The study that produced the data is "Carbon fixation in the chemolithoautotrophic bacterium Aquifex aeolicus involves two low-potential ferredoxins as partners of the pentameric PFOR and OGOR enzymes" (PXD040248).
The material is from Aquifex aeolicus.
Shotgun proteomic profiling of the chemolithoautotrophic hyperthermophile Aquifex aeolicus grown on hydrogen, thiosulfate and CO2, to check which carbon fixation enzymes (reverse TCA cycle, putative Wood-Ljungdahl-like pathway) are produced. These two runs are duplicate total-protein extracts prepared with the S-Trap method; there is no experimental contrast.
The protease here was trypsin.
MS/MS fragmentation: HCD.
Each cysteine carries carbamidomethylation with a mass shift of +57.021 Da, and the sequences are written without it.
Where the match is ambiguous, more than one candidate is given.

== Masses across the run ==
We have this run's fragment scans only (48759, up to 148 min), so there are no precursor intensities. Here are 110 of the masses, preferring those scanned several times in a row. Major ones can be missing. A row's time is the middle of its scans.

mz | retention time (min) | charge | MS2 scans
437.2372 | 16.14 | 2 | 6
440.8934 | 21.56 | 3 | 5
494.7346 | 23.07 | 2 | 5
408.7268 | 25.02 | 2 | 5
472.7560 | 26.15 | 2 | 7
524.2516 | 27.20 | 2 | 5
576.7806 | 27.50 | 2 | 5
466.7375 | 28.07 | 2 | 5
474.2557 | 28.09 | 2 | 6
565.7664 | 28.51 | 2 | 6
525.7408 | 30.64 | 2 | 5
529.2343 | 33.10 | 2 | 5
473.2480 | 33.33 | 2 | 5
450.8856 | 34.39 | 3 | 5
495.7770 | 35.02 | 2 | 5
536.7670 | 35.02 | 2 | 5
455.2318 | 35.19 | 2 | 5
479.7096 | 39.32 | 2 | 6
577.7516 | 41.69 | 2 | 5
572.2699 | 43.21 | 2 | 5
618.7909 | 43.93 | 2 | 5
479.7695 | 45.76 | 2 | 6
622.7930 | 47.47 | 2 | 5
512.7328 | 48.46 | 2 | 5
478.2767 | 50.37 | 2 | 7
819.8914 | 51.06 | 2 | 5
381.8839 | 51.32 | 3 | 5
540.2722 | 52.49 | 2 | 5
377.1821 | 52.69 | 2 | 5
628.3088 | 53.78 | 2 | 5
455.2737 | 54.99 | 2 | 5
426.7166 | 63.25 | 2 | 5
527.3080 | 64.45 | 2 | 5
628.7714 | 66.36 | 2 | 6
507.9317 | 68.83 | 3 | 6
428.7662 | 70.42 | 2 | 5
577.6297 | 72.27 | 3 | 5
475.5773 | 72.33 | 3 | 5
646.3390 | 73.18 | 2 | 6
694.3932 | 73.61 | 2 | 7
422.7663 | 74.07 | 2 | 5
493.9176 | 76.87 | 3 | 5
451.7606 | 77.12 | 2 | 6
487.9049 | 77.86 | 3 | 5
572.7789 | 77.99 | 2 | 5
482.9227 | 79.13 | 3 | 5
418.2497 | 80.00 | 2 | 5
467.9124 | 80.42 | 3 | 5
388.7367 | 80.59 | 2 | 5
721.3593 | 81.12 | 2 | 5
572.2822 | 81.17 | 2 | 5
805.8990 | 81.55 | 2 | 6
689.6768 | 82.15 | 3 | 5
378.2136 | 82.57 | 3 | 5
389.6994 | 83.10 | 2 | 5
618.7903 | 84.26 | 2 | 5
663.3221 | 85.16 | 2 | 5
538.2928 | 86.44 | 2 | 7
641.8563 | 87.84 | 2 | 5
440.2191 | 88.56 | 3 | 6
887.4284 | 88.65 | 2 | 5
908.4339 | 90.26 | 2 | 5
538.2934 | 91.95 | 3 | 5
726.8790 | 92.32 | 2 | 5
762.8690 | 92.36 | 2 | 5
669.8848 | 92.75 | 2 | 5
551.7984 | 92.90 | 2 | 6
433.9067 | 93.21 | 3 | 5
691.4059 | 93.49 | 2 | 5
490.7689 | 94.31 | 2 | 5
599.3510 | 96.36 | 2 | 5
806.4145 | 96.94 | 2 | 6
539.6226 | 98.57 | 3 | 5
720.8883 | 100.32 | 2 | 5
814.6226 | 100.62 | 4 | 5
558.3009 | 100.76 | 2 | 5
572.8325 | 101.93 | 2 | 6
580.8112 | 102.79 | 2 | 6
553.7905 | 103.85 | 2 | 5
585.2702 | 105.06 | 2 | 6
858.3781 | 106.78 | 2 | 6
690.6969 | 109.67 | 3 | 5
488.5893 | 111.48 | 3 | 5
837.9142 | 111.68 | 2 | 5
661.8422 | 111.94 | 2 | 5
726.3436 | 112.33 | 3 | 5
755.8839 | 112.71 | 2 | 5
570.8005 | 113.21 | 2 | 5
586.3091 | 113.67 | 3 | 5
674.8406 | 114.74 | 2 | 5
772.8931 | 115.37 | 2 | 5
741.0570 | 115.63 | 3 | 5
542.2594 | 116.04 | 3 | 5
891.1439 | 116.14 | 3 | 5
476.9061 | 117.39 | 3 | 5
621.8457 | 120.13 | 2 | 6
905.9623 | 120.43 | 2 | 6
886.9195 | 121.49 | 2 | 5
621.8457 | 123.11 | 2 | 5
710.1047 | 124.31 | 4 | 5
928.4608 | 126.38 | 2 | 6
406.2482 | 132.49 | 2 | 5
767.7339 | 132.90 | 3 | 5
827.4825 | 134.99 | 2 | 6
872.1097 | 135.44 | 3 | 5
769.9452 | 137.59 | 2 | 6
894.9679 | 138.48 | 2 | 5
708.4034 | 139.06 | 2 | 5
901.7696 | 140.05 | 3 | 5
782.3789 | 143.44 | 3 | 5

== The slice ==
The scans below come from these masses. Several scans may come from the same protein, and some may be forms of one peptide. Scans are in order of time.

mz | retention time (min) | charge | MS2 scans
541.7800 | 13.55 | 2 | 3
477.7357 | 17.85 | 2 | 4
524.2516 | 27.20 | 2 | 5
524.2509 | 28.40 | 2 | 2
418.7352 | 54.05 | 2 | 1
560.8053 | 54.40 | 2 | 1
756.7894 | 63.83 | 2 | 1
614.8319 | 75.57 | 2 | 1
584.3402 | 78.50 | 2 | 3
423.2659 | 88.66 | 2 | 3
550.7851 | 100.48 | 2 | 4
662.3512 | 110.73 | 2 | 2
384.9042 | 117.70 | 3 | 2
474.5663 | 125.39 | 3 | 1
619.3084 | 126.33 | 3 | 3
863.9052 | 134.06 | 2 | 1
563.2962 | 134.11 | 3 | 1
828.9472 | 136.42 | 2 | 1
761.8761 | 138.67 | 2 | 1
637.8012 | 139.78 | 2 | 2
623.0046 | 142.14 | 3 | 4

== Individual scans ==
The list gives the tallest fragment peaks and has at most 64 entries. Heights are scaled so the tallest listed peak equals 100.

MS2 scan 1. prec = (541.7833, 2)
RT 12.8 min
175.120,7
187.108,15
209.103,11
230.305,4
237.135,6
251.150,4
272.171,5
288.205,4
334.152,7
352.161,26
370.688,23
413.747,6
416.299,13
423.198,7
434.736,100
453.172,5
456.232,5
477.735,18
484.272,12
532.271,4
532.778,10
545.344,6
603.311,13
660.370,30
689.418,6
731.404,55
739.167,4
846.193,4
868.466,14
Call: DVHADEIRK
Assignment confidence: 99%
Fragment ions:
175.120,7 ?
187.108,15 a2
209.103,11 HA internal
230.305,4 ?
237.135,6 VH internal
251.150,4 ?
272.171,5 ?
288.205,4 ?
334.152,7 b3-H2O
352.161,26 b3
370.688,23 ?
413.747,6 ?
416.299,13 y3
423.198,7 b4
434.736,100 y7^2
453.172,5 HADE internal
456.232,5 ?
477.735,18 ?
484.272,12 y8^2
532.271,4 ?
532.778,10 precursor-H2O^2
545.344,6 y4
603.311,13 ?
660.370,30 y5
689.418,6 ?
731.404,55 y6
739.167,4 ?
846.193,4 ?
868.466,14 y7

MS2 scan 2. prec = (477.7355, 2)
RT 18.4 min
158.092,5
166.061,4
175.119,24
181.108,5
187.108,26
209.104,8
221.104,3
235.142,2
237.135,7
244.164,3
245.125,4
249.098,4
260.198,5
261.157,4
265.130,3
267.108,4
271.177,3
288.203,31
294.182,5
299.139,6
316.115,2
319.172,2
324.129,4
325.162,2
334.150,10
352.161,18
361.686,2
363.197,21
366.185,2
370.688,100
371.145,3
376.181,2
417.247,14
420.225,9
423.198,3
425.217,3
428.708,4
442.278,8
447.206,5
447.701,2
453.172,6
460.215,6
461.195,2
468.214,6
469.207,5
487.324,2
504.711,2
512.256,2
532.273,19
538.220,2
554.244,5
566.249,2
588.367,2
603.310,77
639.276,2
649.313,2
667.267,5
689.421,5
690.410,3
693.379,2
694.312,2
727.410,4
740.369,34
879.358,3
Compared with scan 1, this peptide measures about 128.10 Da lighter. Shared peaks include that scan's b3 and b4. Shifted by that mass: that scan's y3 to 288.203 (y2 here), y4 to 417.247 (y3 here), y5 to 532.273 (y4 here), y6 to 603.310 (y5 here), y7 to 740.369 (y6 here).
Call: DVHADEIR
Assignment confidence: 99%
Fragment ions:
158.092,5 y1-NH3
166.061,4 ?
175.119,24 y1
181.108,5 HA-CO internal
187.108,26 a2
209.104,8 HA internal
221.104,3 ?
235.142,2 ?
237.135,7 VH internal
244.164,3 ?
245.125,4 ?
249.098,4 ?
260.198,5 ?
261.157,4 ?
265.130,3 ?
267.108,4 ?
271.177,3 y2-NH3
288.203,31 y2
294.182,5 ?
299.139,6 ?
316.115,2 ADE internal
319.172,2 ?
324.129,4 HAD internal
325.162,2 ?
334.150,10 b3-H2O
352.161,18 b3
361.686,2 y6-H2O^2
363.197,21 ?
366.185,2 ?
370.688,100 y6^2
371.145,3 ?
376.181,2 ?
417.247,14 y3
420.225,9 y7^2
423.198,3 b4
425.217,3 ?
428.708,4 ?
442.278,8 ?
447.206,5 ?
447.701,2 ?
453.172,6 HADE internal
460.215,6 ?
461.195,2 ?
468.214,6 ?
469.207,5 ?
487.324,2 ?
504.711,2 ?
512.256,2 ?
532.273,19 y4
538.220,2 ?
554.244,5 ?
566.249,2 ?
588.367,2 ?
603.310,77 y5
639.276,2 a6
649.313,2 ?
667.267,5 b6
689.421,5 ?
690.410,3 ?
693.379,2 ?
694.312,2 ?
727.410,4 ?
740.369,34 y6
879.358,3 ?

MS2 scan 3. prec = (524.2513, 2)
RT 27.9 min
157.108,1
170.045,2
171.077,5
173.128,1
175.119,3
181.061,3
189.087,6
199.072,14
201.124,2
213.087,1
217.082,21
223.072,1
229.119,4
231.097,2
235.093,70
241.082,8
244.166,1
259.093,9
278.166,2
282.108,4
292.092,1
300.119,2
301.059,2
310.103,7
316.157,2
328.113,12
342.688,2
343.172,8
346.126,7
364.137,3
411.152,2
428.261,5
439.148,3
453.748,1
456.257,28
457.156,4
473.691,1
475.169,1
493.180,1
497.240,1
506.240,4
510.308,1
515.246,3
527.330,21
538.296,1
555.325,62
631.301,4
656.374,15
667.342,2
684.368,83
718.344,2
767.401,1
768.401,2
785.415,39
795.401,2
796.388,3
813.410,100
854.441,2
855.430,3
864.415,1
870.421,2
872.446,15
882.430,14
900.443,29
Call: RGEIVEESE
Assignment confidence: 99%
Fragment ions:
157.108,1 ?
170.045,2 ?
171.077,5 ?
173.128,1 ?
175.119,3 ?
181.061,3 ?
189.087,6 ?
199.072,14 ?
201.124,2 VE-CO internal
213.087,1 ?
217.082,21 y2-H2O
223.072,1 ?
229.119,4 VE internal
231.097,2 EE-CO internal
235.093,70 y2
241.082,8 EE-H2O internal
244.166,1 ?
259.093,9 EE internal
278.166,2 b5^2
282.108,4 ?
292.092,1 ?
300.119,2 ?
301.059,2 ?
310.103,7 ?
316.157,2 ?
328.113,12 ?
342.688,2 b6^2
343.172,8 b3
346.126,7 y3-H2O
364.137,3 y3
411.152,2 ?
428.261,5 a4
439.148,3 ?
453.748,1 ?
456.257,28 b4
457.156,4 ?
473.691,1 ?
475.169,1 y4-H2O
493.180,1 y4
497.240,1 ?
506.240,4 ?
510.308,1 ?
515.246,3 precursor-H2O^2
527.330,21 a5
538.296,1 b5-NH3
555.325,62 b5
631.301,4 ?
656.374,15 a6
667.342,2 b6-NH3
684.368,83 b6
718.344,2 ?
767.401,1 ?
768.401,2 ?
785.415,39 a7
795.401,2 b7-H2O
796.388,3 b7-NH3
813.410,100 b7
854.441,2 ?
855.430,3 ?
864.415,1 ?
870.421,2 ?
872.446,15 a8
882.430,14 b8-H2O
900.443,29 b8

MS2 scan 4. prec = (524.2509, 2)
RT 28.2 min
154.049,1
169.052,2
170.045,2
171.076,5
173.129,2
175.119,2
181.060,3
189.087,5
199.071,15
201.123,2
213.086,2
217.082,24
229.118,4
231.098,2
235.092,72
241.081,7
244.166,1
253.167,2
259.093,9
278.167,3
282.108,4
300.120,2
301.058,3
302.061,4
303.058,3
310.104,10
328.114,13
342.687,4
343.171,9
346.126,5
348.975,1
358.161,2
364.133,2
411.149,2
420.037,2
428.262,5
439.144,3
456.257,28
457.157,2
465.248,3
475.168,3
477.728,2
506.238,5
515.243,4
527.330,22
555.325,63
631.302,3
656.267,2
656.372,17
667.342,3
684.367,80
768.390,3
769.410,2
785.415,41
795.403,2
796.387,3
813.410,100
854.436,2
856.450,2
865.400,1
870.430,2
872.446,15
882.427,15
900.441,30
The same precursor as scan 3 and at about the same time. Recurring here: that scan's b5, b5^2, b6, b6^2, b7, b8, y2 and y3.
Call: RGEIVEESE
Assignment confidence: 99%
Fragment ions:
154.049,1 ?
169.052,2 ?
170.045,2 ?
171.076,5 ?
173.129,2 ?
175.119,2 ?
181.060,3 ?
189.087,5 ?
199.071,15 ?
201.123,2 VE-CO internal
213.086,2 ?
217.082,24 y2-H2O
229.118,4 VE internal
231.098,2 EE-CO internal
235.092,72 y2
241.081,7 EE-H2O internal
244.166,1 ?
253.167,2 ?
259.093,9 EE internal
278.167,3 b5^2
282.108,4 ?
300.120,2 ?
301.058,3 ?
302.061,4 ?
303.058,3 ?
310.104,10 ?
328.114,13 ?
342.687,4 b6^2
343.171,9 b3
346.126,5 y3-H2O
348.975,1 ?
358.161,2 VEE internal
364.133,2 y3
411.149,2 ?
420.037,2 ?
428.262,5 a4
439.144,3 ?
456.257,28 b4
457.157,2 ?
465.248,3 ?
475.168,3 y4-H2O
477.728,2 ?
506.238,5 ?
515.243,4 precursor-H2O^2
527.330,22 a5
555.325,63 b5
631.302,3 ?
656.267,2 ?
656.372,17 a6
667.342,3 b6-NH3
684.367,80 b6
768.390,3 ?
769.410,2 ?
785.415,41 a7
795.403,2 b7-H2O
796.387,3 b7-NH3
813.410,100 b7
854.436,2 ?
856.450,2 ?
865.400,1 ?
870.430,2 ?
872.446,15 a8
882.427,15 b8-H2O
900.441,30 b8

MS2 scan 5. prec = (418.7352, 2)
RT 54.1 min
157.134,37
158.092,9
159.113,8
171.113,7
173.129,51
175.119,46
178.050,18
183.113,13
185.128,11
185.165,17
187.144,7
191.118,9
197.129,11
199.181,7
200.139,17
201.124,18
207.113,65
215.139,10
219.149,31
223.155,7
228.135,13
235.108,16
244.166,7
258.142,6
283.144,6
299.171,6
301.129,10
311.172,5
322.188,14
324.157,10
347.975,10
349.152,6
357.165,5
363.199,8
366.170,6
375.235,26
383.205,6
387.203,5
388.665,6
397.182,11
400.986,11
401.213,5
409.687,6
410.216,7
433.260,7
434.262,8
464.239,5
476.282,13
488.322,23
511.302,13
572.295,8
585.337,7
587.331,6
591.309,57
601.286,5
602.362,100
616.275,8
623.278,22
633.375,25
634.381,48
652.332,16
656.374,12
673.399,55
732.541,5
Call: YANLSLR
Assignment confidence: 98%
Fragment ions:
157.134,37 ?
158.092,9 y1-NH3
159.113,8 ?
171.113,7 ?
173.129,51 ?
175.119,46 y1
178.050,18 ?
183.113,13 ?
185.128,11 ?
185.165,17 ?
187.144,7 ?
191.118,9 ?
197.129,11 ?
199.181,7 ?
200.139,17 ?
201.124,18 ?
207.113,65 a2
215.139,10 ?
219.149,31 ?
223.155,7 ?
228.135,13 ?
235.108,16 b2
244.166,7 ?
258.142,6 ?
283.144,6 ?
299.171,6 ANL internal
301.129,10 ?
311.172,5 ?
322.188,14 ?
324.157,10 ?
347.975,10 ?
349.152,6 b3
357.165,5 ?
363.199,8 ?
366.170,6 ?
375.235,26 y3
383.205,6 ?
387.203,5 ?
388.665,6 ?
397.182,11 ?
400.986,11 ?
401.213,5 ?
409.687,6 ?
410.216,7 ?
433.260,7 ?
434.262,8 ?
464.239,5 ?
476.282,13 ?
488.322,23 y4
511.302,13 ?
572.295,8 ?
585.337,7 y5-NH3
587.331,6 ?
591.309,57 ?
601.286,5 ?
602.362,100 y5
616.275,8 ?
623.278,22 ?
633.375,25 ?
634.381,48 ?
652.332,16 ?
656.374,12 y6-NH3
673.399,55 y6
732.541,5 ?

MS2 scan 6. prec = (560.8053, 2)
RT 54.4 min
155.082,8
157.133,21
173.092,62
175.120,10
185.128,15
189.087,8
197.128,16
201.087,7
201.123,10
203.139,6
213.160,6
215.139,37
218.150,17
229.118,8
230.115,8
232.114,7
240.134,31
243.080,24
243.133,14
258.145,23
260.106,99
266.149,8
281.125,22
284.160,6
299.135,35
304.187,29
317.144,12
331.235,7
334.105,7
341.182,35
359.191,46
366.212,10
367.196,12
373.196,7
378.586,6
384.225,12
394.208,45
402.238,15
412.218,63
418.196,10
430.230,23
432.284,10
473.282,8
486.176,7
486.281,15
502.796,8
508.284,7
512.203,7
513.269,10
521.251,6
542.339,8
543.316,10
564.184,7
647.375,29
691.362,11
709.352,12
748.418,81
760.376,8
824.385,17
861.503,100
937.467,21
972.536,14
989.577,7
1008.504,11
Call: MQITSQTLAK
Assignment confidence: 99%
Fragment ions:
155.082,8 ?
157.133,21 ?
173.092,62 ?
175.120,10 ?
185.128,15 ?
189.087,8 ?
197.128,16 ?
201.087,7 ?
201.123,10 y2-NH3
203.139,6 ?
213.160,6 ?
215.139,37 ?
218.150,17 y2
229.118,8 ?
230.115,8 ?
232.114,7 a2
240.134,31 ?
243.080,24 b2-NH3
243.133,14 ?
258.145,23 ?
260.106,99 b2
266.149,8 ?
281.125,22 ?
284.160,6 ?
299.135,35 TSQ-H2O internal
304.187,29 ?
317.144,12 TSQ internal
331.235,7 y3
334.105,7 ?
341.182,35 ?
359.191,46 ?
366.212,10 ?
367.196,12 ?
373.196,7 b3
378.586,6 ?
384.225,12 ?
394.208,45 ?
402.238,15 ?
412.218,63 ?
418.196,10 TSQT internal
430.230,23 QITS internal
432.284,10 y4
473.282,8 ?
486.176,7 ?
486.281,15 y9-H2O^2
502.796,8 ?
508.284,7 ?
512.203,7 ?
513.269,10 ?
521.251,6 ?
542.339,8 y5-H2O
543.316,10 y5-NH3
564.184,7 ?
647.375,29 y6
691.362,11 ?
709.352,12 ?
748.418,81 y7
760.376,8 ?
824.385,17 ?
861.503,100 y8
937.467,21 ?
972.536,14 y9-NH3
989.577,7 y9
1008.504,11 ?

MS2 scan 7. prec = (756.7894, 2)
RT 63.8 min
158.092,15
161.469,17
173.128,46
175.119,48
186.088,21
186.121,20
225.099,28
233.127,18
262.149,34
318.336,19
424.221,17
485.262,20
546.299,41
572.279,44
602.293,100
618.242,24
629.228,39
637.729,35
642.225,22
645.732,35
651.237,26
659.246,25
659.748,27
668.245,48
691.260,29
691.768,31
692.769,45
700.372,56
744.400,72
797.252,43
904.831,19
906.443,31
Call: unknown

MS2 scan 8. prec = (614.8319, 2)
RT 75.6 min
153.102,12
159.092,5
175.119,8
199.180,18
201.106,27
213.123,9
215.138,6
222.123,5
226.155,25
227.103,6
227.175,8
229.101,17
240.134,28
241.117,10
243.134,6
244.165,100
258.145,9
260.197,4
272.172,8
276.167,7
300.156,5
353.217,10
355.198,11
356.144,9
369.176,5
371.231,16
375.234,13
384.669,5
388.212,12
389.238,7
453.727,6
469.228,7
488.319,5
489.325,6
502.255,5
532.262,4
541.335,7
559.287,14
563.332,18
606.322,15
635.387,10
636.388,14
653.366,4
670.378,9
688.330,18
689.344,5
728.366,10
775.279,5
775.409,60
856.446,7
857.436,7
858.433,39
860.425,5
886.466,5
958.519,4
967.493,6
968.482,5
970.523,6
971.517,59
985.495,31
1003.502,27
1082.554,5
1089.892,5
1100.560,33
Call: KELGIEWEPK
Assignment confidence: 99%
Fragment ions:
153.102,12 ?
159.092,5 W immonium
175.119,8 ?
199.180,18 ?
201.106,27 ?
213.123,9 ?
215.138,6 EL-CO internal
222.123,5 ?
226.155,25 y2-H2O
227.103,6 EP internal
227.175,8 ?
229.101,17 ?
240.134,28 b2-H2O
241.117,10 b2-NH3
243.134,6 EL internal
244.165,100 y2
258.145,9 b2
260.197,4 ?
272.172,8 ?
276.167,7 ?
300.156,5 ELG internal
353.217,10 b3-H2O
355.198,11 y3-H2O
356.144,9 ?
369.176,5 ?
371.231,16 b3
375.234,13 ?
384.669,5 ?
388.212,12 ?
389.238,7 ?
453.727,6 ?
469.228,7 ?
488.319,5 ?
489.325,6 ?
502.255,5 ?
532.262,4 ?
541.335,7 b5
559.287,14 y4
563.332,18 ?
606.322,15 precursor-NH3^2
635.387,10 ?
636.388,14 ?
653.366,4 ?
670.378,9 b6
688.330,18 y5
689.344,5 ?
728.366,10 ?
775.279,5 ?
775.409,60 ?
856.446,7 b7
857.436,7 ?
858.433,39 y7
860.425,5 ?
886.466,5 ?
958.519,4 ?
967.493,6 b8-H2O
968.482,5 b8-NH3
970.523,6 ?
971.517,59 y8
985.495,31 b8
1003.502,27 ?
1082.554,5 b9
1089.892,5 ?
1100.560,33 y9

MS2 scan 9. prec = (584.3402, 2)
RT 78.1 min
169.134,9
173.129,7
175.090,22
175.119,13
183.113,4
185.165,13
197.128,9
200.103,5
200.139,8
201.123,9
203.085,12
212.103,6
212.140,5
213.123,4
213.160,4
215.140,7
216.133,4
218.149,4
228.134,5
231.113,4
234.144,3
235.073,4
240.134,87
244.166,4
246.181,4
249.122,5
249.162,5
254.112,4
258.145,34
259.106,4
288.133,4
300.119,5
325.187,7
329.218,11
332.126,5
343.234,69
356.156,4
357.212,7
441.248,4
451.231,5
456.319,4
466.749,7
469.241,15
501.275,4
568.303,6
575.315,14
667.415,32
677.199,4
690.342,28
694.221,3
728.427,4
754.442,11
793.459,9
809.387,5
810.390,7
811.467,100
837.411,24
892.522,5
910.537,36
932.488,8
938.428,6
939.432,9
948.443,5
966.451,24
Call: GSLVGSPNIPVK
Assignment confidence: 99%
Fragment ions:
169.134,9 PV-CO internal
173.129,7 SL-CO internal
175.090,22 ?
175.119,13 ?
183.113,4 SL-H2O internal
185.165,13 LV-CO internal
197.128,9 PV internal
200.103,5 ?
200.139,8 NI-CO internal
201.123,9 SL internal
203.085,12 ?
212.103,6 PN internal
212.140,5 ?
213.123,4 ?
213.160,4 LV internal
215.140,7 ?
216.133,4 ?
218.149,4 ?
228.134,5 NI internal
231.113,4 ?
234.144,3 ?
235.073,4 ?
240.134,87 b3-H2O
244.166,4 ?
246.181,4 y2
249.122,5 ?
249.162,5 ?
254.112,4 ?
258.145,34 b3
259.106,4 ?
288.133,4 ?
300.119,5 ?
325.187,7 PNI internal
329.218,11 a4
332.126,5 ?
343.234,69 y3
356.156,4 GSPN internal
357.212,7 b4
441.248,4 ?
451.231,5 ?
456.319,4 y4
466.749,7 ?
469.241,15 ?
501.275,4 ?
568.303,6 ?
575.315,14 ?
667.415,32 y6
677.199,4 ?
690.342,28 ?
694.221,3 ?
728.427,4 ?
754.442,11 y7
793.459,9 y8-H2O
809.387,5 ?
810.390,7 ?
811.467,100 y8
837.411,24 ?
892.522,5 y9-H2O
910.537,36 y9
932.488,8 ?
938.428,6 ?
939.432,9 ?
948.443,5 ?
966.451,24 ?

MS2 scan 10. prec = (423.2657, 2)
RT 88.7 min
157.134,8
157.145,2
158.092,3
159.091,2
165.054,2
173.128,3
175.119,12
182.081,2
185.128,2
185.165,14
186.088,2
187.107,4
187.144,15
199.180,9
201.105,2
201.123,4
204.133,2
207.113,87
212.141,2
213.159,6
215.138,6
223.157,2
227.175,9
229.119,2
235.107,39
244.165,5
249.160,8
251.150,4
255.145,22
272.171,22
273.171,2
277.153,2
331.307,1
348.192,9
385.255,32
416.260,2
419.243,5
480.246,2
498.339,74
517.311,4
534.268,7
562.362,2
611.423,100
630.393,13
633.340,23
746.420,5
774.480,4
Call: AYLLIPR
Assignment confidence: 99%
Fragment ions:
157.134,8 ?
157.145,2 ?
158.092,3 y1-NH3
159.091,2 ?
165.054,2 ?
173.128,3 ?
175.119,12 y1
182.081,2 ?
185.128,2 ?
185.165,14 ?
186.088,2 ?
187.107,4 ?
187.144,15 ?
199.180,9 LL-CO internal
201.105,2 ?
201.123,4 ?
204.133,2 ?
207.113,87 a2
212.141,2 ?
213.159,6 ?
215.138,6 ?
223.157,2 ?
227.175,9 LL internal
229.119,2 ?
235.107,39 b2
244.165,5 ?
249.160,8 YL-CO internal
251.150,4 ?
255.145,22 y2-NH3
272.171,22 y2
273.171,2 ?
277.153,2 YL internal
331.307,1 ?
348.192,9 b3
385.255,32 y3
416.260,2 ?
419.243,5 ?
480.246,2 ?
498.339,74 y4
517.311,4 ?
534.268,7 ?
562.362,2 ?
611.423,100 y5
630.393,13 ?
633.340,23 ?
746.420,5 ?
774.480,4 y6

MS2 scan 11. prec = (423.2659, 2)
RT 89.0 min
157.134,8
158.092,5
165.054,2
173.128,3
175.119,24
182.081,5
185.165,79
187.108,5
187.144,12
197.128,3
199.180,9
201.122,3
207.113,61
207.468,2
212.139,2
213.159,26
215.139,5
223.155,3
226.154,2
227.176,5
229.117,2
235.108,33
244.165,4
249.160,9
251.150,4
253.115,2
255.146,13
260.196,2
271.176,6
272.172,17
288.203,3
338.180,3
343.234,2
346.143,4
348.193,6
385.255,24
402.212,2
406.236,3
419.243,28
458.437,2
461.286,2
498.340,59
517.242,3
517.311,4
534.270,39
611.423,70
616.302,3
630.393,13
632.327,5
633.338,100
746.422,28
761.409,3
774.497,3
The same precursor as scan 10 and at about the same time. Shared peaks include scan 10's b2, b3, y1, y2, y3, y4 and y5.
Call: AYLLIPR
Assignment confidence: 99%
Fragment ions:
157.134,8 ?
158.092,5 y1-NH3
165.054,2 ?
173.128,3 ?
175.119,24 y1
182.081,5 ?
185.165,79 ?
187.108,5 ?
187.144,12 ?
197.128,3 ?
199.180,9 LL-CO internal
201.122,3 ?
207.113,61 a2
207.468,2 ?
212.139,2 ?
213.159,26 ?
215.139,5 ?
223.155,3 ?
226.154,2 ?
227.176,5 LL internal
229.117,2 ?
235.108,33 b2
244.165,4 ?
249.160,9 ?
251.150,4 ?
253.115,2 ?
255.146,13 y2-NH3
260.196,2 ?
271.176,6 ?
272.172,17 y2
288.203,3 ?
338.180,3 ?
343.234,2 ?
346.143,4 ?
348.193,6 b3
385.255,24 y3
402.212,2 ?
406.236,3 ?
419.243,28 ?
458.437,2 ?
461.286,2 ?
498.340,59 y4
517.242,3 ?
517.311,4 ?
534.270,39 ?
611.423,70 y5
616.302,3 ?
630.393,13 ?
632.327,5 ?
633.338,100 ?
746.422,28 ?
761.409,3 ?
774.497,3 ?

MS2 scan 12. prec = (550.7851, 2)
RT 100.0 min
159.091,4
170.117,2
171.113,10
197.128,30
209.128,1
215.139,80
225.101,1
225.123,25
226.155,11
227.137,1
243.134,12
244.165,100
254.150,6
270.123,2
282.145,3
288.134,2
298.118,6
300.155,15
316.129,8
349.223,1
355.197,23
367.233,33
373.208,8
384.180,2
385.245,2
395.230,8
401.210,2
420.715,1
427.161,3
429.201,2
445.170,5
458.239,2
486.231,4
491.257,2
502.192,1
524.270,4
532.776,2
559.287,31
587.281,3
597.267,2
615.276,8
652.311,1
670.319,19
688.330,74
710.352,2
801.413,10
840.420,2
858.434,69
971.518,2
Compared with scan 8, the neutral mass is about 128.09 Da lighter. The peaks in common include that scan's y2, y4, y5, y7 and y8. Shifted by that mass: that scan's b3 to 243.134 (b2 here).
Call: ELGIEWEPK
Assignment confidence: 99%
Fragment ions:
159.091,4 W immonium
170.117,2 ?
171.113,10 LG internal
197.128,30 ?
209.128,1 ?
215.139,80 a2
225.101,1 ?
225.123,25 b2-H2O
226.155,11 y2-H2O
227.137,1 y2-NH3
243.134,12 b2
244.165,100 y2
254.150,6 ?
270.123,2 ?
282.145,3 b3-H2O
288.134,2 EW-CO internal
298.118,6 EW-H2O internal
300.155,15 b3
316.129,8 EW internal
349.223,1 ?
355.197,23 y3-H2O
367.233,33 ?
373.208,8 y3
384.180,2 ?
385.245,2 ?
395.230,8 b4-H2O
401.210,2 y6^2
420.715,1 y7-H2O^2
427.161,3 EWE-H2O internal
429.201,2 ?
445.170,5 EWE internal
458.239,2 ?
486.231,4 GIEW internal
491.257,2 ?
502.192,1 ?
524.270,4 b5-H2O
532.776,2 ?
559.287,31 y4
587.281,3 ?
597.267,2 ?
615.276,8 ?
652.311,1 ?
670.319,19 y5-H2O
688.330,74 y5
710.352,2 b6-H2O
801.413,10 y6
840.420,2 y7-H2O
858.434,69 y7
971.518,2 y8

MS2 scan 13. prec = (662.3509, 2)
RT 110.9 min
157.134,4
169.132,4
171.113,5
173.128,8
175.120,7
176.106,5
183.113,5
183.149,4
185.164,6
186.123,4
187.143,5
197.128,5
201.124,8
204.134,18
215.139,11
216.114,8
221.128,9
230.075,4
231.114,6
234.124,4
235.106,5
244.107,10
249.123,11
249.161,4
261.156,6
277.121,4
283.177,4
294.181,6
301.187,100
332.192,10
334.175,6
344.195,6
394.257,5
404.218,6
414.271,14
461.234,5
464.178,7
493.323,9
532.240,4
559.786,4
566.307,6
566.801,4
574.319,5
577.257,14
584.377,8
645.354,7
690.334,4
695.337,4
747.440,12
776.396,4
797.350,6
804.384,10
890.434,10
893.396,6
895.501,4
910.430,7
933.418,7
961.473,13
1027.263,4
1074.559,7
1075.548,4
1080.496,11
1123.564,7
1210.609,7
Call: ISDNFYAVIPGK
Assignment confidence: 99%
Fragment ions:
157.134,4 ?
169.132,4 ?
171.113,5 AV internal
173.128,8 a2
175.120,7 ?
176.106,5 ?
183.113,5 b2-H2O
183.149,4 ?
185.164,6 ?
186.123,4 y2-H2O
187.143,5 ?
197.128,5 ?
201.124,8 b2
204.134,18 y2
215.139,11 ?
216.114,8 ?
221.128,9 ?
230.075,4 DN internal
231.114,6 ?
234.124,4 ?
235.106,5 YA internal
244.107,10 ?
249.123,11 ?
249.161,4 ?
261.156,6 ?
277.121,4 ?
283.177,4 y3-H2O
294.181,6 ?
301.187,100 y3
332.192,10 ?
334.175,6 YAV internal
344.195,6 ?
394.257,5 ?
404.218,6 ?
414.271,14 y4
461.234,5 ?
464.178,7 SDNF internal
493.323,9 ?
532.240,4 ?
559.786,4 ?
566.307,6 ?
566.801,4 ?
574.319,5 ?
577.257,14 b5
584.377,8 y6
645.354,7 ?
690.334,4 ?
695.337,4 ?
747.440,12 y7
776.396,4 ?
797.350,6 ?
804.384,10 ?
890.434,10 ?
893.396,6 b8-NH3
895.501,4 ?
910.430,7 b8
933.418,7 ?
961.473,13 ?
1027.263,4 ?
1074.559,7 ?
1075.548,4 ?
1080.496,11 ?
1123.564,7 ?
1210.609,7 y11
Further peaks fit a co-eluting peptide: FTIANMAIEAGGK/2 at m/z 661.84, with b2 249.123, y3 261.156, y4 332.192, y5 461.234, y6 574.319, y7 645.354, y8 776.396, y9 890.434, y10 961.473, y11 1074.559

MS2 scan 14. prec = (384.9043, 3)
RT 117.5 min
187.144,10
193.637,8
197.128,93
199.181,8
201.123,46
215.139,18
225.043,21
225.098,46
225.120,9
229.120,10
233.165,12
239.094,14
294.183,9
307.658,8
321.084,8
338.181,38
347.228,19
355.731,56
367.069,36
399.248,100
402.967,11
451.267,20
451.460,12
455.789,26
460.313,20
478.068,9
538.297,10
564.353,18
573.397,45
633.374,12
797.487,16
Call: ELLSHLLSIK
Assignment confidence: 99%
Fragment ions:
187.144,10 ?
193.637,8 ?
197.128,93 ?
199.181,8 ?
201.123,46 LS internal
215.139,18 a2
225.043,21 ?
225.098,46 SH internal
225.120,9 b2-H2O
229.120,10 ?
233.165,12 ?
239.094,14 ?
294.183,9 ?
307.658,8 ?
321.084,8 ?
338.181,38 LSH internal
347.228,19 y3
355.731,56 y6^2
367.069,36 ?
399.248,100 y7^2
402.967,11 ?
451.267,20 LLSH internal
451.460,12 ?
455.789,26 y8^2
460.313,20 y4
478.068,9 ?
538.297,10 ?
564.353,18 ?
573.397,45 y5
633.374,12 ?
797.487,16 y7

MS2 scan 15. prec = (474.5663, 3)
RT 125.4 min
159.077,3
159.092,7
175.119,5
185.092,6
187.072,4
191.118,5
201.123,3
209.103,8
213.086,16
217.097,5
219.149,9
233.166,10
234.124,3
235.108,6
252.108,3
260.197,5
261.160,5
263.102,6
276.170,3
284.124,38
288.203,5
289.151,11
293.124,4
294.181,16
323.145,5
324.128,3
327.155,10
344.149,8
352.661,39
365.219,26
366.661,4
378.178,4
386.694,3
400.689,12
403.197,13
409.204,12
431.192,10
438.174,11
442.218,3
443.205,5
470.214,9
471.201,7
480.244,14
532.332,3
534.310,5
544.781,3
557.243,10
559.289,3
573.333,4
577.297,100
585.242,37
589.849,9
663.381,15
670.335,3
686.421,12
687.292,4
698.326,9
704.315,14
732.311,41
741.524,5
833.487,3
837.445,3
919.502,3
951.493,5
Call: FDAHNFIPDAFK
Assignment confidence: 99%
Fragment ions:
159.077,3 DA-CO internal
159.092,7 ?
175.119,5 ?
185.092,6 PD-CO internal
187.072,4 DA internal
191.118,5 ?
201.123,3 ?
209.103,8 AH internal
213.086,16 PD internal
217.097,5 ?
219.149,9 ?
233.166,10 FI-CO internal
234.124,3 ?
235.108,6 a2
252.108,3 HN internal
260.197,5 ?
261.160,5 FI internal
263.102,6 b2
276.170,3 y2-H2O
284.124,38 PDA internal
288.203,5 ?
289.151,11 y5^2
293.124,4 b5^2
294.181,16 y2
323.145,5 AHN internal
324.128,3 DAH internal
327.155,10 ?
344.149,8 ?
352.661,39 ?
365.219,26 y3
366.661,4 b6^2
378.178,4 ?
386.694,3 ?
400.689,12 ?
403.197,13 ?
409.204,12 ?
431.192,10 PDAF internal
438.174,11 DAHN internal
442.218,3 ?
443.205,5 a4
470.214,9 AHNF internal
471.201,7 b4
480.244,14 y4
532.332,3 ?
534.310,5 ?
544.781,3 y9^2
557.243,10 a5
559.289,3 y5-H2O
573.333,4 ?
577.297,100 y5
585.242,37 b5
589.849,9 ?
663.381,15 ?
670.335,3 ?
686.421,12 ?
687.292,4 ?
698.326,9 ?
704.315,14 a6
732.311,41 b6
741.524,5 ?
833.487,3 ?
837.445,3 y7
919.502,3 ?
951.493,5 y8

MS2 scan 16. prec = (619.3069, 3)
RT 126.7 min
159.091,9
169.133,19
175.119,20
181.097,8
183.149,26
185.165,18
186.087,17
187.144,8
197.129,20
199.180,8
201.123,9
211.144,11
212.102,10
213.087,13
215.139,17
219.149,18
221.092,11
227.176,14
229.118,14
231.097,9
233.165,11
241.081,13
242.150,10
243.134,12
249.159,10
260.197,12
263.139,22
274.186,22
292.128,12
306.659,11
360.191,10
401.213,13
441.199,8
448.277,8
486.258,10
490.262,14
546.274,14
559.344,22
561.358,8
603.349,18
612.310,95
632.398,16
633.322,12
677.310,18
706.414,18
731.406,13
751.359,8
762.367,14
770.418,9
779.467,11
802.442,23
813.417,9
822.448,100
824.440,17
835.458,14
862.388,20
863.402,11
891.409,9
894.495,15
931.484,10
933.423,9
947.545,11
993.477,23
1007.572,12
Call: KEEVFEEEEFGELLK selected as M+1
Assignment confidence: 90%
Fragment ions:
159.091,9 ?
169.133,19 ?
175.119,20 ?
181.097,8 ?
183.149,26 ?
185.165,18 ?
186.087,17 ?
187.144,8 y3^2
197.129,20 ?
199.180,8 ?
201.123,9 ?
211.144,11 ?
212.102,10 ?
213.087,13 ?
215.139,17 ?
219.149,18 ?
221.092,11 ?
227.176,14 ?
229.118,14 ?
231.097,9 ?
233.165,11 ?
241.081,13 ?
242.150,10 ?
243.134,12 ?
249.159,10 ?
260.197,12 y2
263.139,22 ?
274.186,22 ?
292.128,12 ?
306.659,11 ?
360.191,10 ?
401.213,13 ?
441.199,8 ?
448.277,8 ?
486.258,10 b4
490.262,14 ?
546.274,14 ?
559.344,22 y5
561.358,8 ?
603.349,18 ?
612.310,95 ?
632.398,16 ?
633.322,12 b5
677.310,18 ?
706.414,18 y6
731.406,13 ?
751.359,8 ?
762.367,14 b6
770.418,9 ?
779.467,11 ?
802.442,23 ?
813.417,9 ?
822.448,100 ?
824.440,17 ?
835.458,14 y7
862.388,20 ?
863.402,11 ?
891.409,9 b7
894.495,15 ?
931.484,10 ?
933.423,9 ?
947.545,11 ?
993.477,23 ?
1007.572,12 ?
Further peaks fit a co-eluting peptide: PVYWMGQATPIPNPER/3 at m/z 619.31, with y1 175.119, b2 197.129, b3 360.191, y3 401.213, b4 546.274, y5 612.310, b5 677.310, y7 822.448, b7 862.388, b8 933.423

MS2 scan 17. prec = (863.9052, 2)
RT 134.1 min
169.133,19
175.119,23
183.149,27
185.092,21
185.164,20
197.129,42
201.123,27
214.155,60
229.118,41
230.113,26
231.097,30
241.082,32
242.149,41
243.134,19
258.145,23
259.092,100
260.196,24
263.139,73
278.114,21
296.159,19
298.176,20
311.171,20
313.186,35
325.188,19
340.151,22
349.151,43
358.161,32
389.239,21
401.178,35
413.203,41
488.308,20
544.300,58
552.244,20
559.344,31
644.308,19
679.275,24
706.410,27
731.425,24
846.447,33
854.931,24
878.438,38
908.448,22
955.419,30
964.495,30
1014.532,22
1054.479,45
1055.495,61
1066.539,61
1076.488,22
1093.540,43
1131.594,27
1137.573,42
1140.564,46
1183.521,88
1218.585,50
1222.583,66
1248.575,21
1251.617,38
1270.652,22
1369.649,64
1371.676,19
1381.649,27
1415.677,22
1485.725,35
Call: EEVFEEEEFGELLK
Assignment confidence: 99%
Fragment ions:
169.133,19 ?
175.119,23 ?
183.149,27 ?
185.092,21 ?
185.164,20 ?
197.129,42 ?
201.123,27 ?
214.155,60 ?
229.118,41 ?
230.113,26 ?
231.097,30 a2
241.082,32 b2-H2O
242.149,41 ?
243.134,19 ?
258.145,23 ?
259.092,100 b2
260.196,24 y2
263.139,73 ?
278.114,21 ?
296.159,19 ?
298.176,20 ?
311.171,20 ?
313.186,35 ?
325.188,19 ?
340.151,22 b3-H2O
349.151,43 ?
358.161,32 b3
389.239,21 ?
401.178,35 ?
413.203,41 ?
488.308,20 ?
544.300,58 ?
552.244,20 ?
559.344,31 y5
644.308,19 ?
679.275,24 ?
706.410,27 y6
731.425,24 ?
846.447,33 ?
854.931,24 ?
878.438,38 ?
908.448,22 ?
955.419,30 ?
964.495,30 y8
1014.532,22 ?
1054.479,45 ?
1055.495,61 ?
1066.539,61 ?
1076.488,22 ?
1093.540,43 y9
1131.594,27 ?
1137.573,42 ?
1140.564,46 ?
1183.521,88 ?
1218.585,50 ?
1222.583,66 y10
1248.575,21 ?
1251.617,38 ?
1270.652,22 ?
1369.649,64 y11
1371.676,19 ?
1381.649,27 ?
1415.677,22 ?
1485.725,35 ?

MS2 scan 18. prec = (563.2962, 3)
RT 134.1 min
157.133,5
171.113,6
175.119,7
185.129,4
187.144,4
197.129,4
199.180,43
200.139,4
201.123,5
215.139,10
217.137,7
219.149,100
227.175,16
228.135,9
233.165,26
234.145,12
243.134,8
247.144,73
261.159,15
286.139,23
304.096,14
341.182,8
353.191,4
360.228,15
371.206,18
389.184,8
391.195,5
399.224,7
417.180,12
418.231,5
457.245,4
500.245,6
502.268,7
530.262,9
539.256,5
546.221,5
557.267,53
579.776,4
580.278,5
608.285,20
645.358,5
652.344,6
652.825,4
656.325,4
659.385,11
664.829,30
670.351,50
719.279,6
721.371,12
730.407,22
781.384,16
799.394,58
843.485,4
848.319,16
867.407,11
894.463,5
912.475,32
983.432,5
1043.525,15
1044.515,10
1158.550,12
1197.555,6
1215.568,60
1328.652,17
Call: VFILGDMLELGEHSK
Assignment confidence: 99%
Fragment ions:
157.133,5 ?
171.113,6 LG internal
175.119,7 ?
185.129,4 ?
187.144,4 ?
197.129,4 ?
199.180,43 IL-CO internal
200.139,4 ?
201.123,5 ?
215.139,10 LE-CO internal
217.137,7 ?
219.149,100 a2
227.175,16 IL internal
228.135,9 ?
233.165,26 FI-CO internal
234.145,12 y2
243.134,8 LE internal
247.144,73 b2
261.159,15 FI internal
286.139,23 LGD internal
304.096,14 GDM internal
341.182,8 ?
353.191,4 y3-H2O
360.228,15 b3
371.206,18 y3
389.184,8 ?
391.195,5 y7-H2O^2
399.224,7 ILGD internal
417.180,12 LGDM internal
418.231,5 ?
457.245,4 ?
500.245,6 y4
502.268,7 ?
530.262,9 ?
539.256,5 y5-H2O
546.221,5 ?
557.267,53 y5
579.776,4 y10^2
580.278,5 y10^2 isotope
608.285,20 y11^2
645.358,5 b6
652.344,6 y6-H2O
652.825,4 ?
656.325,4 ?
659.385,11 ?
664.829,30 y12^2
670.351,50 y6
719.279,6 ?
721.371,12 y13^2
730.407,22 ?
781.384,16 y7-H2O
799.394,58 y7
843.485,4 ?
848.319,16 ?
867.407,11 ?
894.463,5 y8-H2O
912.475,32 y8
983.432,5 ?
1043.525,15 y9
1044.515,10 ?
1158.550,12 y10
1197.555,6 y11-H2O
1215.568,60 y11
1328.652,17 y12

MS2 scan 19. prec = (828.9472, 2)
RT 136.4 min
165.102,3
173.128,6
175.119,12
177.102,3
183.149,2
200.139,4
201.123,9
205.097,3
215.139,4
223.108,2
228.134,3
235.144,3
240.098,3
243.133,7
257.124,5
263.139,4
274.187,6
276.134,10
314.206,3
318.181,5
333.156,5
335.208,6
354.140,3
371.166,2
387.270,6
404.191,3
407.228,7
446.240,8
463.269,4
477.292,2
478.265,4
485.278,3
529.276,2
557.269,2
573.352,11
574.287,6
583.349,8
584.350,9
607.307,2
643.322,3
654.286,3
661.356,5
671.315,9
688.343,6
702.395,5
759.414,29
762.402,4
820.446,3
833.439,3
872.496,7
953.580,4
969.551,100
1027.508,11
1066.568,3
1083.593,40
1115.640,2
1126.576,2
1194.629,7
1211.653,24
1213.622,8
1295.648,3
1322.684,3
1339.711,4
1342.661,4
Call: LGFQQNPIGEWLVR
Assignment confidence: 99%
Fragment ions:
165.102,3 ?
173.128,6 ?
175.119,12 y1
177.102,3 GF-CO internal
183.149,2 ?
200.139,4 ?
201.123,9 ?
205.097,3 GF internal
215.139,4 ?
223.108,2 ?
228.134,3 ?
235.144,3 ?
240.098,3 ?
243.133,7 ?
257.124,5 QQ internal
263.139,4 ?
274.187,6 y2
276.134,10 FQ internal
314.206,3 ?
318.181,5 b3
333.156,5 GFQ internal
335.208,6 ?
354.140,3 ?
371.166,2 QQN internal
387.270,6 y3
404.191,3 FQQ internal
407.228,7 ?
446.240,8 b4
463.269,4 ?
477.292,2 ?
478.265,4 ?
485.278,3 y8^2
529.276,2 ?
557.269,2 b5-NH3
573.352,11 y4
574.287,6 ?
583.349,8 ?
584.350,9 ?
607.307,2 ?
643.322,3 ?
654.286,3 ?
661.356,5 y11-H2O^2
671.315,9 b6-NH3
688.343,6 b6
702.395,5 y5
759.414,29 y6
762.402,4 ?
820.446,3 ?
833.439,3 ?
872.496,7 y7
953.580,4 ?
969.551,100 y8
1027.508,11 ?
1066.568,3 y9-NH3
1083.593,40 y9
1115.640,2 ?
1126.576,2 ?
1194.629,7 y10-NH3
1211.653,24 y10
1213.622,8 ?
1295.648,3 ?
1322.684,3 y11-NH3
1339.711,4 y11
1342.661,4 ?

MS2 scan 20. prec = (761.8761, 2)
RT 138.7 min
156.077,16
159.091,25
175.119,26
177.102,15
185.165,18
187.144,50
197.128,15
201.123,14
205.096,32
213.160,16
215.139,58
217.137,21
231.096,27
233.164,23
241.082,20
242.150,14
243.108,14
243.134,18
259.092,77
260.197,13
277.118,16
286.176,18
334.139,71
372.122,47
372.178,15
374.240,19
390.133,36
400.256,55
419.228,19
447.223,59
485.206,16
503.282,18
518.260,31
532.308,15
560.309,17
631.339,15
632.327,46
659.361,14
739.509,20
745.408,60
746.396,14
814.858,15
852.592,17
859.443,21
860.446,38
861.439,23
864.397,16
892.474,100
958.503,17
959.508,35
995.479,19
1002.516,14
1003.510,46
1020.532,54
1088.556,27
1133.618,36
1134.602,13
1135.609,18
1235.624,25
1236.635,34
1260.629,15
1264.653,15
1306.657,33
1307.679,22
Call: EEMLQFIEENLK
Assignment confidence: 99%
Fragment ions:
156.077,16 ?
159.091,25 ?
175.119,26 ?
177.102,15 ?
185.165,18 ?
187.144,50 ?
197.128,15 ?
201.123,14 ?
205.096,32 ?
213.160,16 ?
215.139,58 ?
217.137,21 ?
231.096,27 a2
233.164,23 ?
241.082,20 b2-H2O
242.150,14 ?
243.108,14 ?
243.134,18 ?
259.092,77 b2
260.197,13 y2
277.118,16 ?
286.176,18 ?
334.139,71 ?
372.122,47 b3-H2O
372.178,15 IEE internal
374.240,19 y3
390.133,36 b3
400.256,55 ?
419.228,19 ?
447.223,59 ?
485.206,16 b4-H2O
503.282,18 y4
518.260,31 QFIE internal
532.308,15 ?
560.309,17 ?
631.339,15 ?
632.327,46 y5
659.361,14 ?
739.509,20 ?
745.408,60 y6
746.396,14 ?
814.858,15 ?
852.592,17 ?
859.443,21 ?
860.446,38 ?
861.439,23 ?
864.397,16 ?
892.474,100 y7
958.503,17 ?
959.508,35 ?
995.479,19 ?
1002.516,14 y8-H2O
1003.510,46 y8-NH3
1020.532,54 y8
1088.556,27 ?
1133.618,36 y9
1134.602,13 ?
1135.609,18 ?
1235.624,25 ?
1236.635,34 ?
1260.629,15 ?
1264.653,15 y10
1306.657,33 ?
1307.679,22 ?
Further peaks fit a co-eluting peptide: TLAFEVAEQLGWR/2 at m/z 760.40, with y1 175.119, b2 215.139, b3 286.176, y5 659.361, y7 859.443, b8 861.439, y8 958.503

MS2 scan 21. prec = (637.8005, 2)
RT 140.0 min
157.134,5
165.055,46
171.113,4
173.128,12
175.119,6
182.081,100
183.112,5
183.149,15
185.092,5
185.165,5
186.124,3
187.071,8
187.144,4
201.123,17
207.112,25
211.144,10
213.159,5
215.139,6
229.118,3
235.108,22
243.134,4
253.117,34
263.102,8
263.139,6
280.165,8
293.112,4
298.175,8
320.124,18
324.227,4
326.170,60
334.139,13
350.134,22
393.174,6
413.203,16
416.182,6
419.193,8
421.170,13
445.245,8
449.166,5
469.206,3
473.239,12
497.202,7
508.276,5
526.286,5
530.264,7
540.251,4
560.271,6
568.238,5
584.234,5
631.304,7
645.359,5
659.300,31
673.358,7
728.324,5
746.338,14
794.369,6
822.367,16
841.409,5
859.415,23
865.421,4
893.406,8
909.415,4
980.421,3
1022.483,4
Call: ISPLDFGEYAY
Assignment confidence: 99%
Fragment ions:
157.134,5 ?
165.055,46 ?
171.113,4 ?
173.128,12 a2
175.119,6 ?
182.081,100 y1
183.112,5 b2-H2O
183.149,15 ?
185.092,5 ?
185.165,5 ?
186.124,3 ?
187.071,8 ?
187.144,4 ?
201.123,17 b2
207.112,25 ?
211.144,10 ?
213.159,5 ?
215.139,6 ?
229.118,3 ?
235.108,22 y2-H2O
243.134,4 ?
253.117,34 y2
263.102,8 ?
263.139,6 ?
280.165,8 b3-H2O
293.112,4 ?
298.175,8 b3
320.124,18 DFG internal
324.227,4 ?
326.170,60 PLD internal
334.139,13 FGE internal
350.134,22 GEY internal
393.174,6 ?
413.203,16 SPLD internal
416.182,6 y3
419.193,8 ?
421.170,13 GEYA internal
445.245,8 ?
449.166,5 DFGE internal
469.206,3 ?
473.239,12 PLDF internal
497.202,7 FGEY internal
508.276,5 b5-H2O
526.286,5 b5
530.264,7 PLDFG internal
540.251,4 ?
560.271,6 ?
568.238,5 ?
584.234,5 y5-H2O
631.304,7 ?
645.359,5 a6
659.300,31 PLDFGE internal
673.358,7 b6
728.324,5 ?
746.338,14 ?
794.369,6 ?
822.367,16 ?
841.409,5 b8-H2O
859.415,23 b8
865.421,4 ?
893.406,8 ?
909.415,4 ?
980.421,3 ?
1022.483,4 b9

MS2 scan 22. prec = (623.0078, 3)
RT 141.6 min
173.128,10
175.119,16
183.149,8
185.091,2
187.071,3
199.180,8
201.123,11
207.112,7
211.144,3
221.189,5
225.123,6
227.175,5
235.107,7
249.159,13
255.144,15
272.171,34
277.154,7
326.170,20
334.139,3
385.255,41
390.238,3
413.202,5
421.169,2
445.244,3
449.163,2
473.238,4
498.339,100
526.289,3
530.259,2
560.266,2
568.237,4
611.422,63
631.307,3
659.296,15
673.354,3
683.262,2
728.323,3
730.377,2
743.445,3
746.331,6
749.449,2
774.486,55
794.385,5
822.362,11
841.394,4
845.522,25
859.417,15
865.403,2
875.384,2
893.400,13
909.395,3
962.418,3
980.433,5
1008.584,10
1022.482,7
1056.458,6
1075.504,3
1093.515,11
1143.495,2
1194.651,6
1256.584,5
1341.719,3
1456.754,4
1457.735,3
Against scan 21, the neutral mass is about 592.42 Da heavier. The peaks in common include scan 21's b2, b5, b6, b8 and b9. Moved by the same mass: scan 21's y1 to 774.486 (y6 here), y2 to 845.522 (y7 here), y3 to 1008.584 (y8 here).
Call: ISPLDFGEYAYLLIPR
Assignment confidence: 99%
Fragment ions:
173.128,10 a2
175.119,16 y1
183.149,8 PL-CO internal
185.091,2 SP internal
187.071,3 GE internal
199.180,8 LL-CO internal
201.123,11 b2
207.112,7 YA-CO internal
211.144,3 PL internal
221.189,5 ?
225.123,6 ?
227.175,5 LL internal
235.107,7 YA internal
249.159,13 YL-CO internal
255.144,15 y2-NH3
272.171,34 y2
277.154,7 YL internal
326.170,20 PLD internal
334.139,3 FGE internal
385.255,41 y3
390.238,3 YLL internal
413.202,5 SPLD internal
421.169,2 GEYA internal
445.244,3 ?
449.163,2 DFGE internal
473.238,4 PLDF internal
498.339,100 y4
526.289,3 b5
530.259,2 PLDFG internal
560.266,2 ?
568.237,4 ?
611.422,63 y5
631.307,3 ?
659.296,15 ?
673.354,3 b6
683.262,2 ?
728.323,3 ?
730.377,2 b7
743.445,3 ?
746.331,6 ?
749.449,2 ?
774.486,55 y6
794.385,5 ?
822.362,11 ?
841.394,4 ?
845.522,25 y7
859.417,15 b8
865.403,2 ?
875.384,2 ?
893.400,13 ?
909.395,3 ?
962.418,3 ?
980.433,5 ?
1008.584,10 y8
1022.482,7 b9
1056.458,6 ?
1075.504,3 b10-H2O
1093.515,11 b10
1143.495,2 ?
1194.651,6 y10
1256.584,5 b11
1341.719,3 y11
1456.754,4 y12
1457.735,3 ?

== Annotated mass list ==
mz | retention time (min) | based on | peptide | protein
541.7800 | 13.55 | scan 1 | DVHADEIRK | 2-oxoglutarate:ferredoxin oxidoreductase (O67228)
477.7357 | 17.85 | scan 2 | DVHADEIR | 2-oxoglutarate:ferredoxin oxidoreductase (O67228)
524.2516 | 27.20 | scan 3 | RGEIVEESE | 2-oxoglutarate:ferredoxin oxidoreductase (O67228)
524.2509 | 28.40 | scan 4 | RGEIVEESE | 2-oxoglutarate:ferredoxin oxidoreductase (O67228)
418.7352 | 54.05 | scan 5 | YANLSLR | 2-oxoglutarate:ferredoxin oxidoreductase (O67228)
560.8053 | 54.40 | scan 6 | MQITSQTLAK | murF
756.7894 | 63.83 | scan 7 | unassigned | -
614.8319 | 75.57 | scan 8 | KELGIEWEPK | 2-oxoglutarate:ferredoxin oxidoreductase (O67228)
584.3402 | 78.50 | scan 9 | GSLVGSPNIPVK | murF
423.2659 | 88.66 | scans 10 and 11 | AYLLIPR | 2-oxoglutarate:ferredoxin oxidoreductase (O67228)
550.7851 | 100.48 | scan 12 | ELGIEWEPK | 2-oxoglutarate:ferredoxin oxidoreductase (O67228)
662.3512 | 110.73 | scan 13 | ISDNFYAVIPGK | murF
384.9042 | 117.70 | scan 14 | ELLSHLLSIK | murF
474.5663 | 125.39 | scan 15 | FDAHNFIPDAFK | murF
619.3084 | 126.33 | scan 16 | KEEVFEEEEFGELLK selected as M+1 | aq_473
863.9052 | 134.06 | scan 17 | EEVFEEEEFGELLK | aq_473
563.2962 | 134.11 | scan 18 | VFILGDMLELGEHSK | murF
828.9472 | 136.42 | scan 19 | LGFQQNPIGEWLVR | aq_473
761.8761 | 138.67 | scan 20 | EEMLQFIEENLK | murF
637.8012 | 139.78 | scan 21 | ISPLDFGEYAY | 2-oxoglutarate:ferredoxin oxidoreductase (O67228)
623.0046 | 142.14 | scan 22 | ISPLDFGEYAYLLIPR | 2-oxoglutarate:ferredoxin oxidoreductase (O67228)

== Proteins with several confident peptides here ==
- Scans 1, 2, 3, 4, 5, 8, 10, 11, 12, 21 and 22: 9 peptides of 2-oxoglutarate:ferredoxin oxidoreductase (aq_1166, O67228). These scans cover residues 143-149, 177-185, 195-204 and 220-244 of its 244 residues.
- Scans 6, 9, 13, 14, 15, 18 and 20: 7 peptides of UDP-N-acetylmuramoyl-tripeptide--D-alanyl-D-alanine ligase (murF, O67002). These scans cover residues 1-10, 14-25, 48-59, 118-127, 211-222, 344-358 and 403-414 of its 445 residues.
- Scans 16, 17 and 19: 3 peptides of Uncharacterized protein aq_473 (aq_473, O66771). These scans cover residues 8-22 and 41-54 of its 215 residues.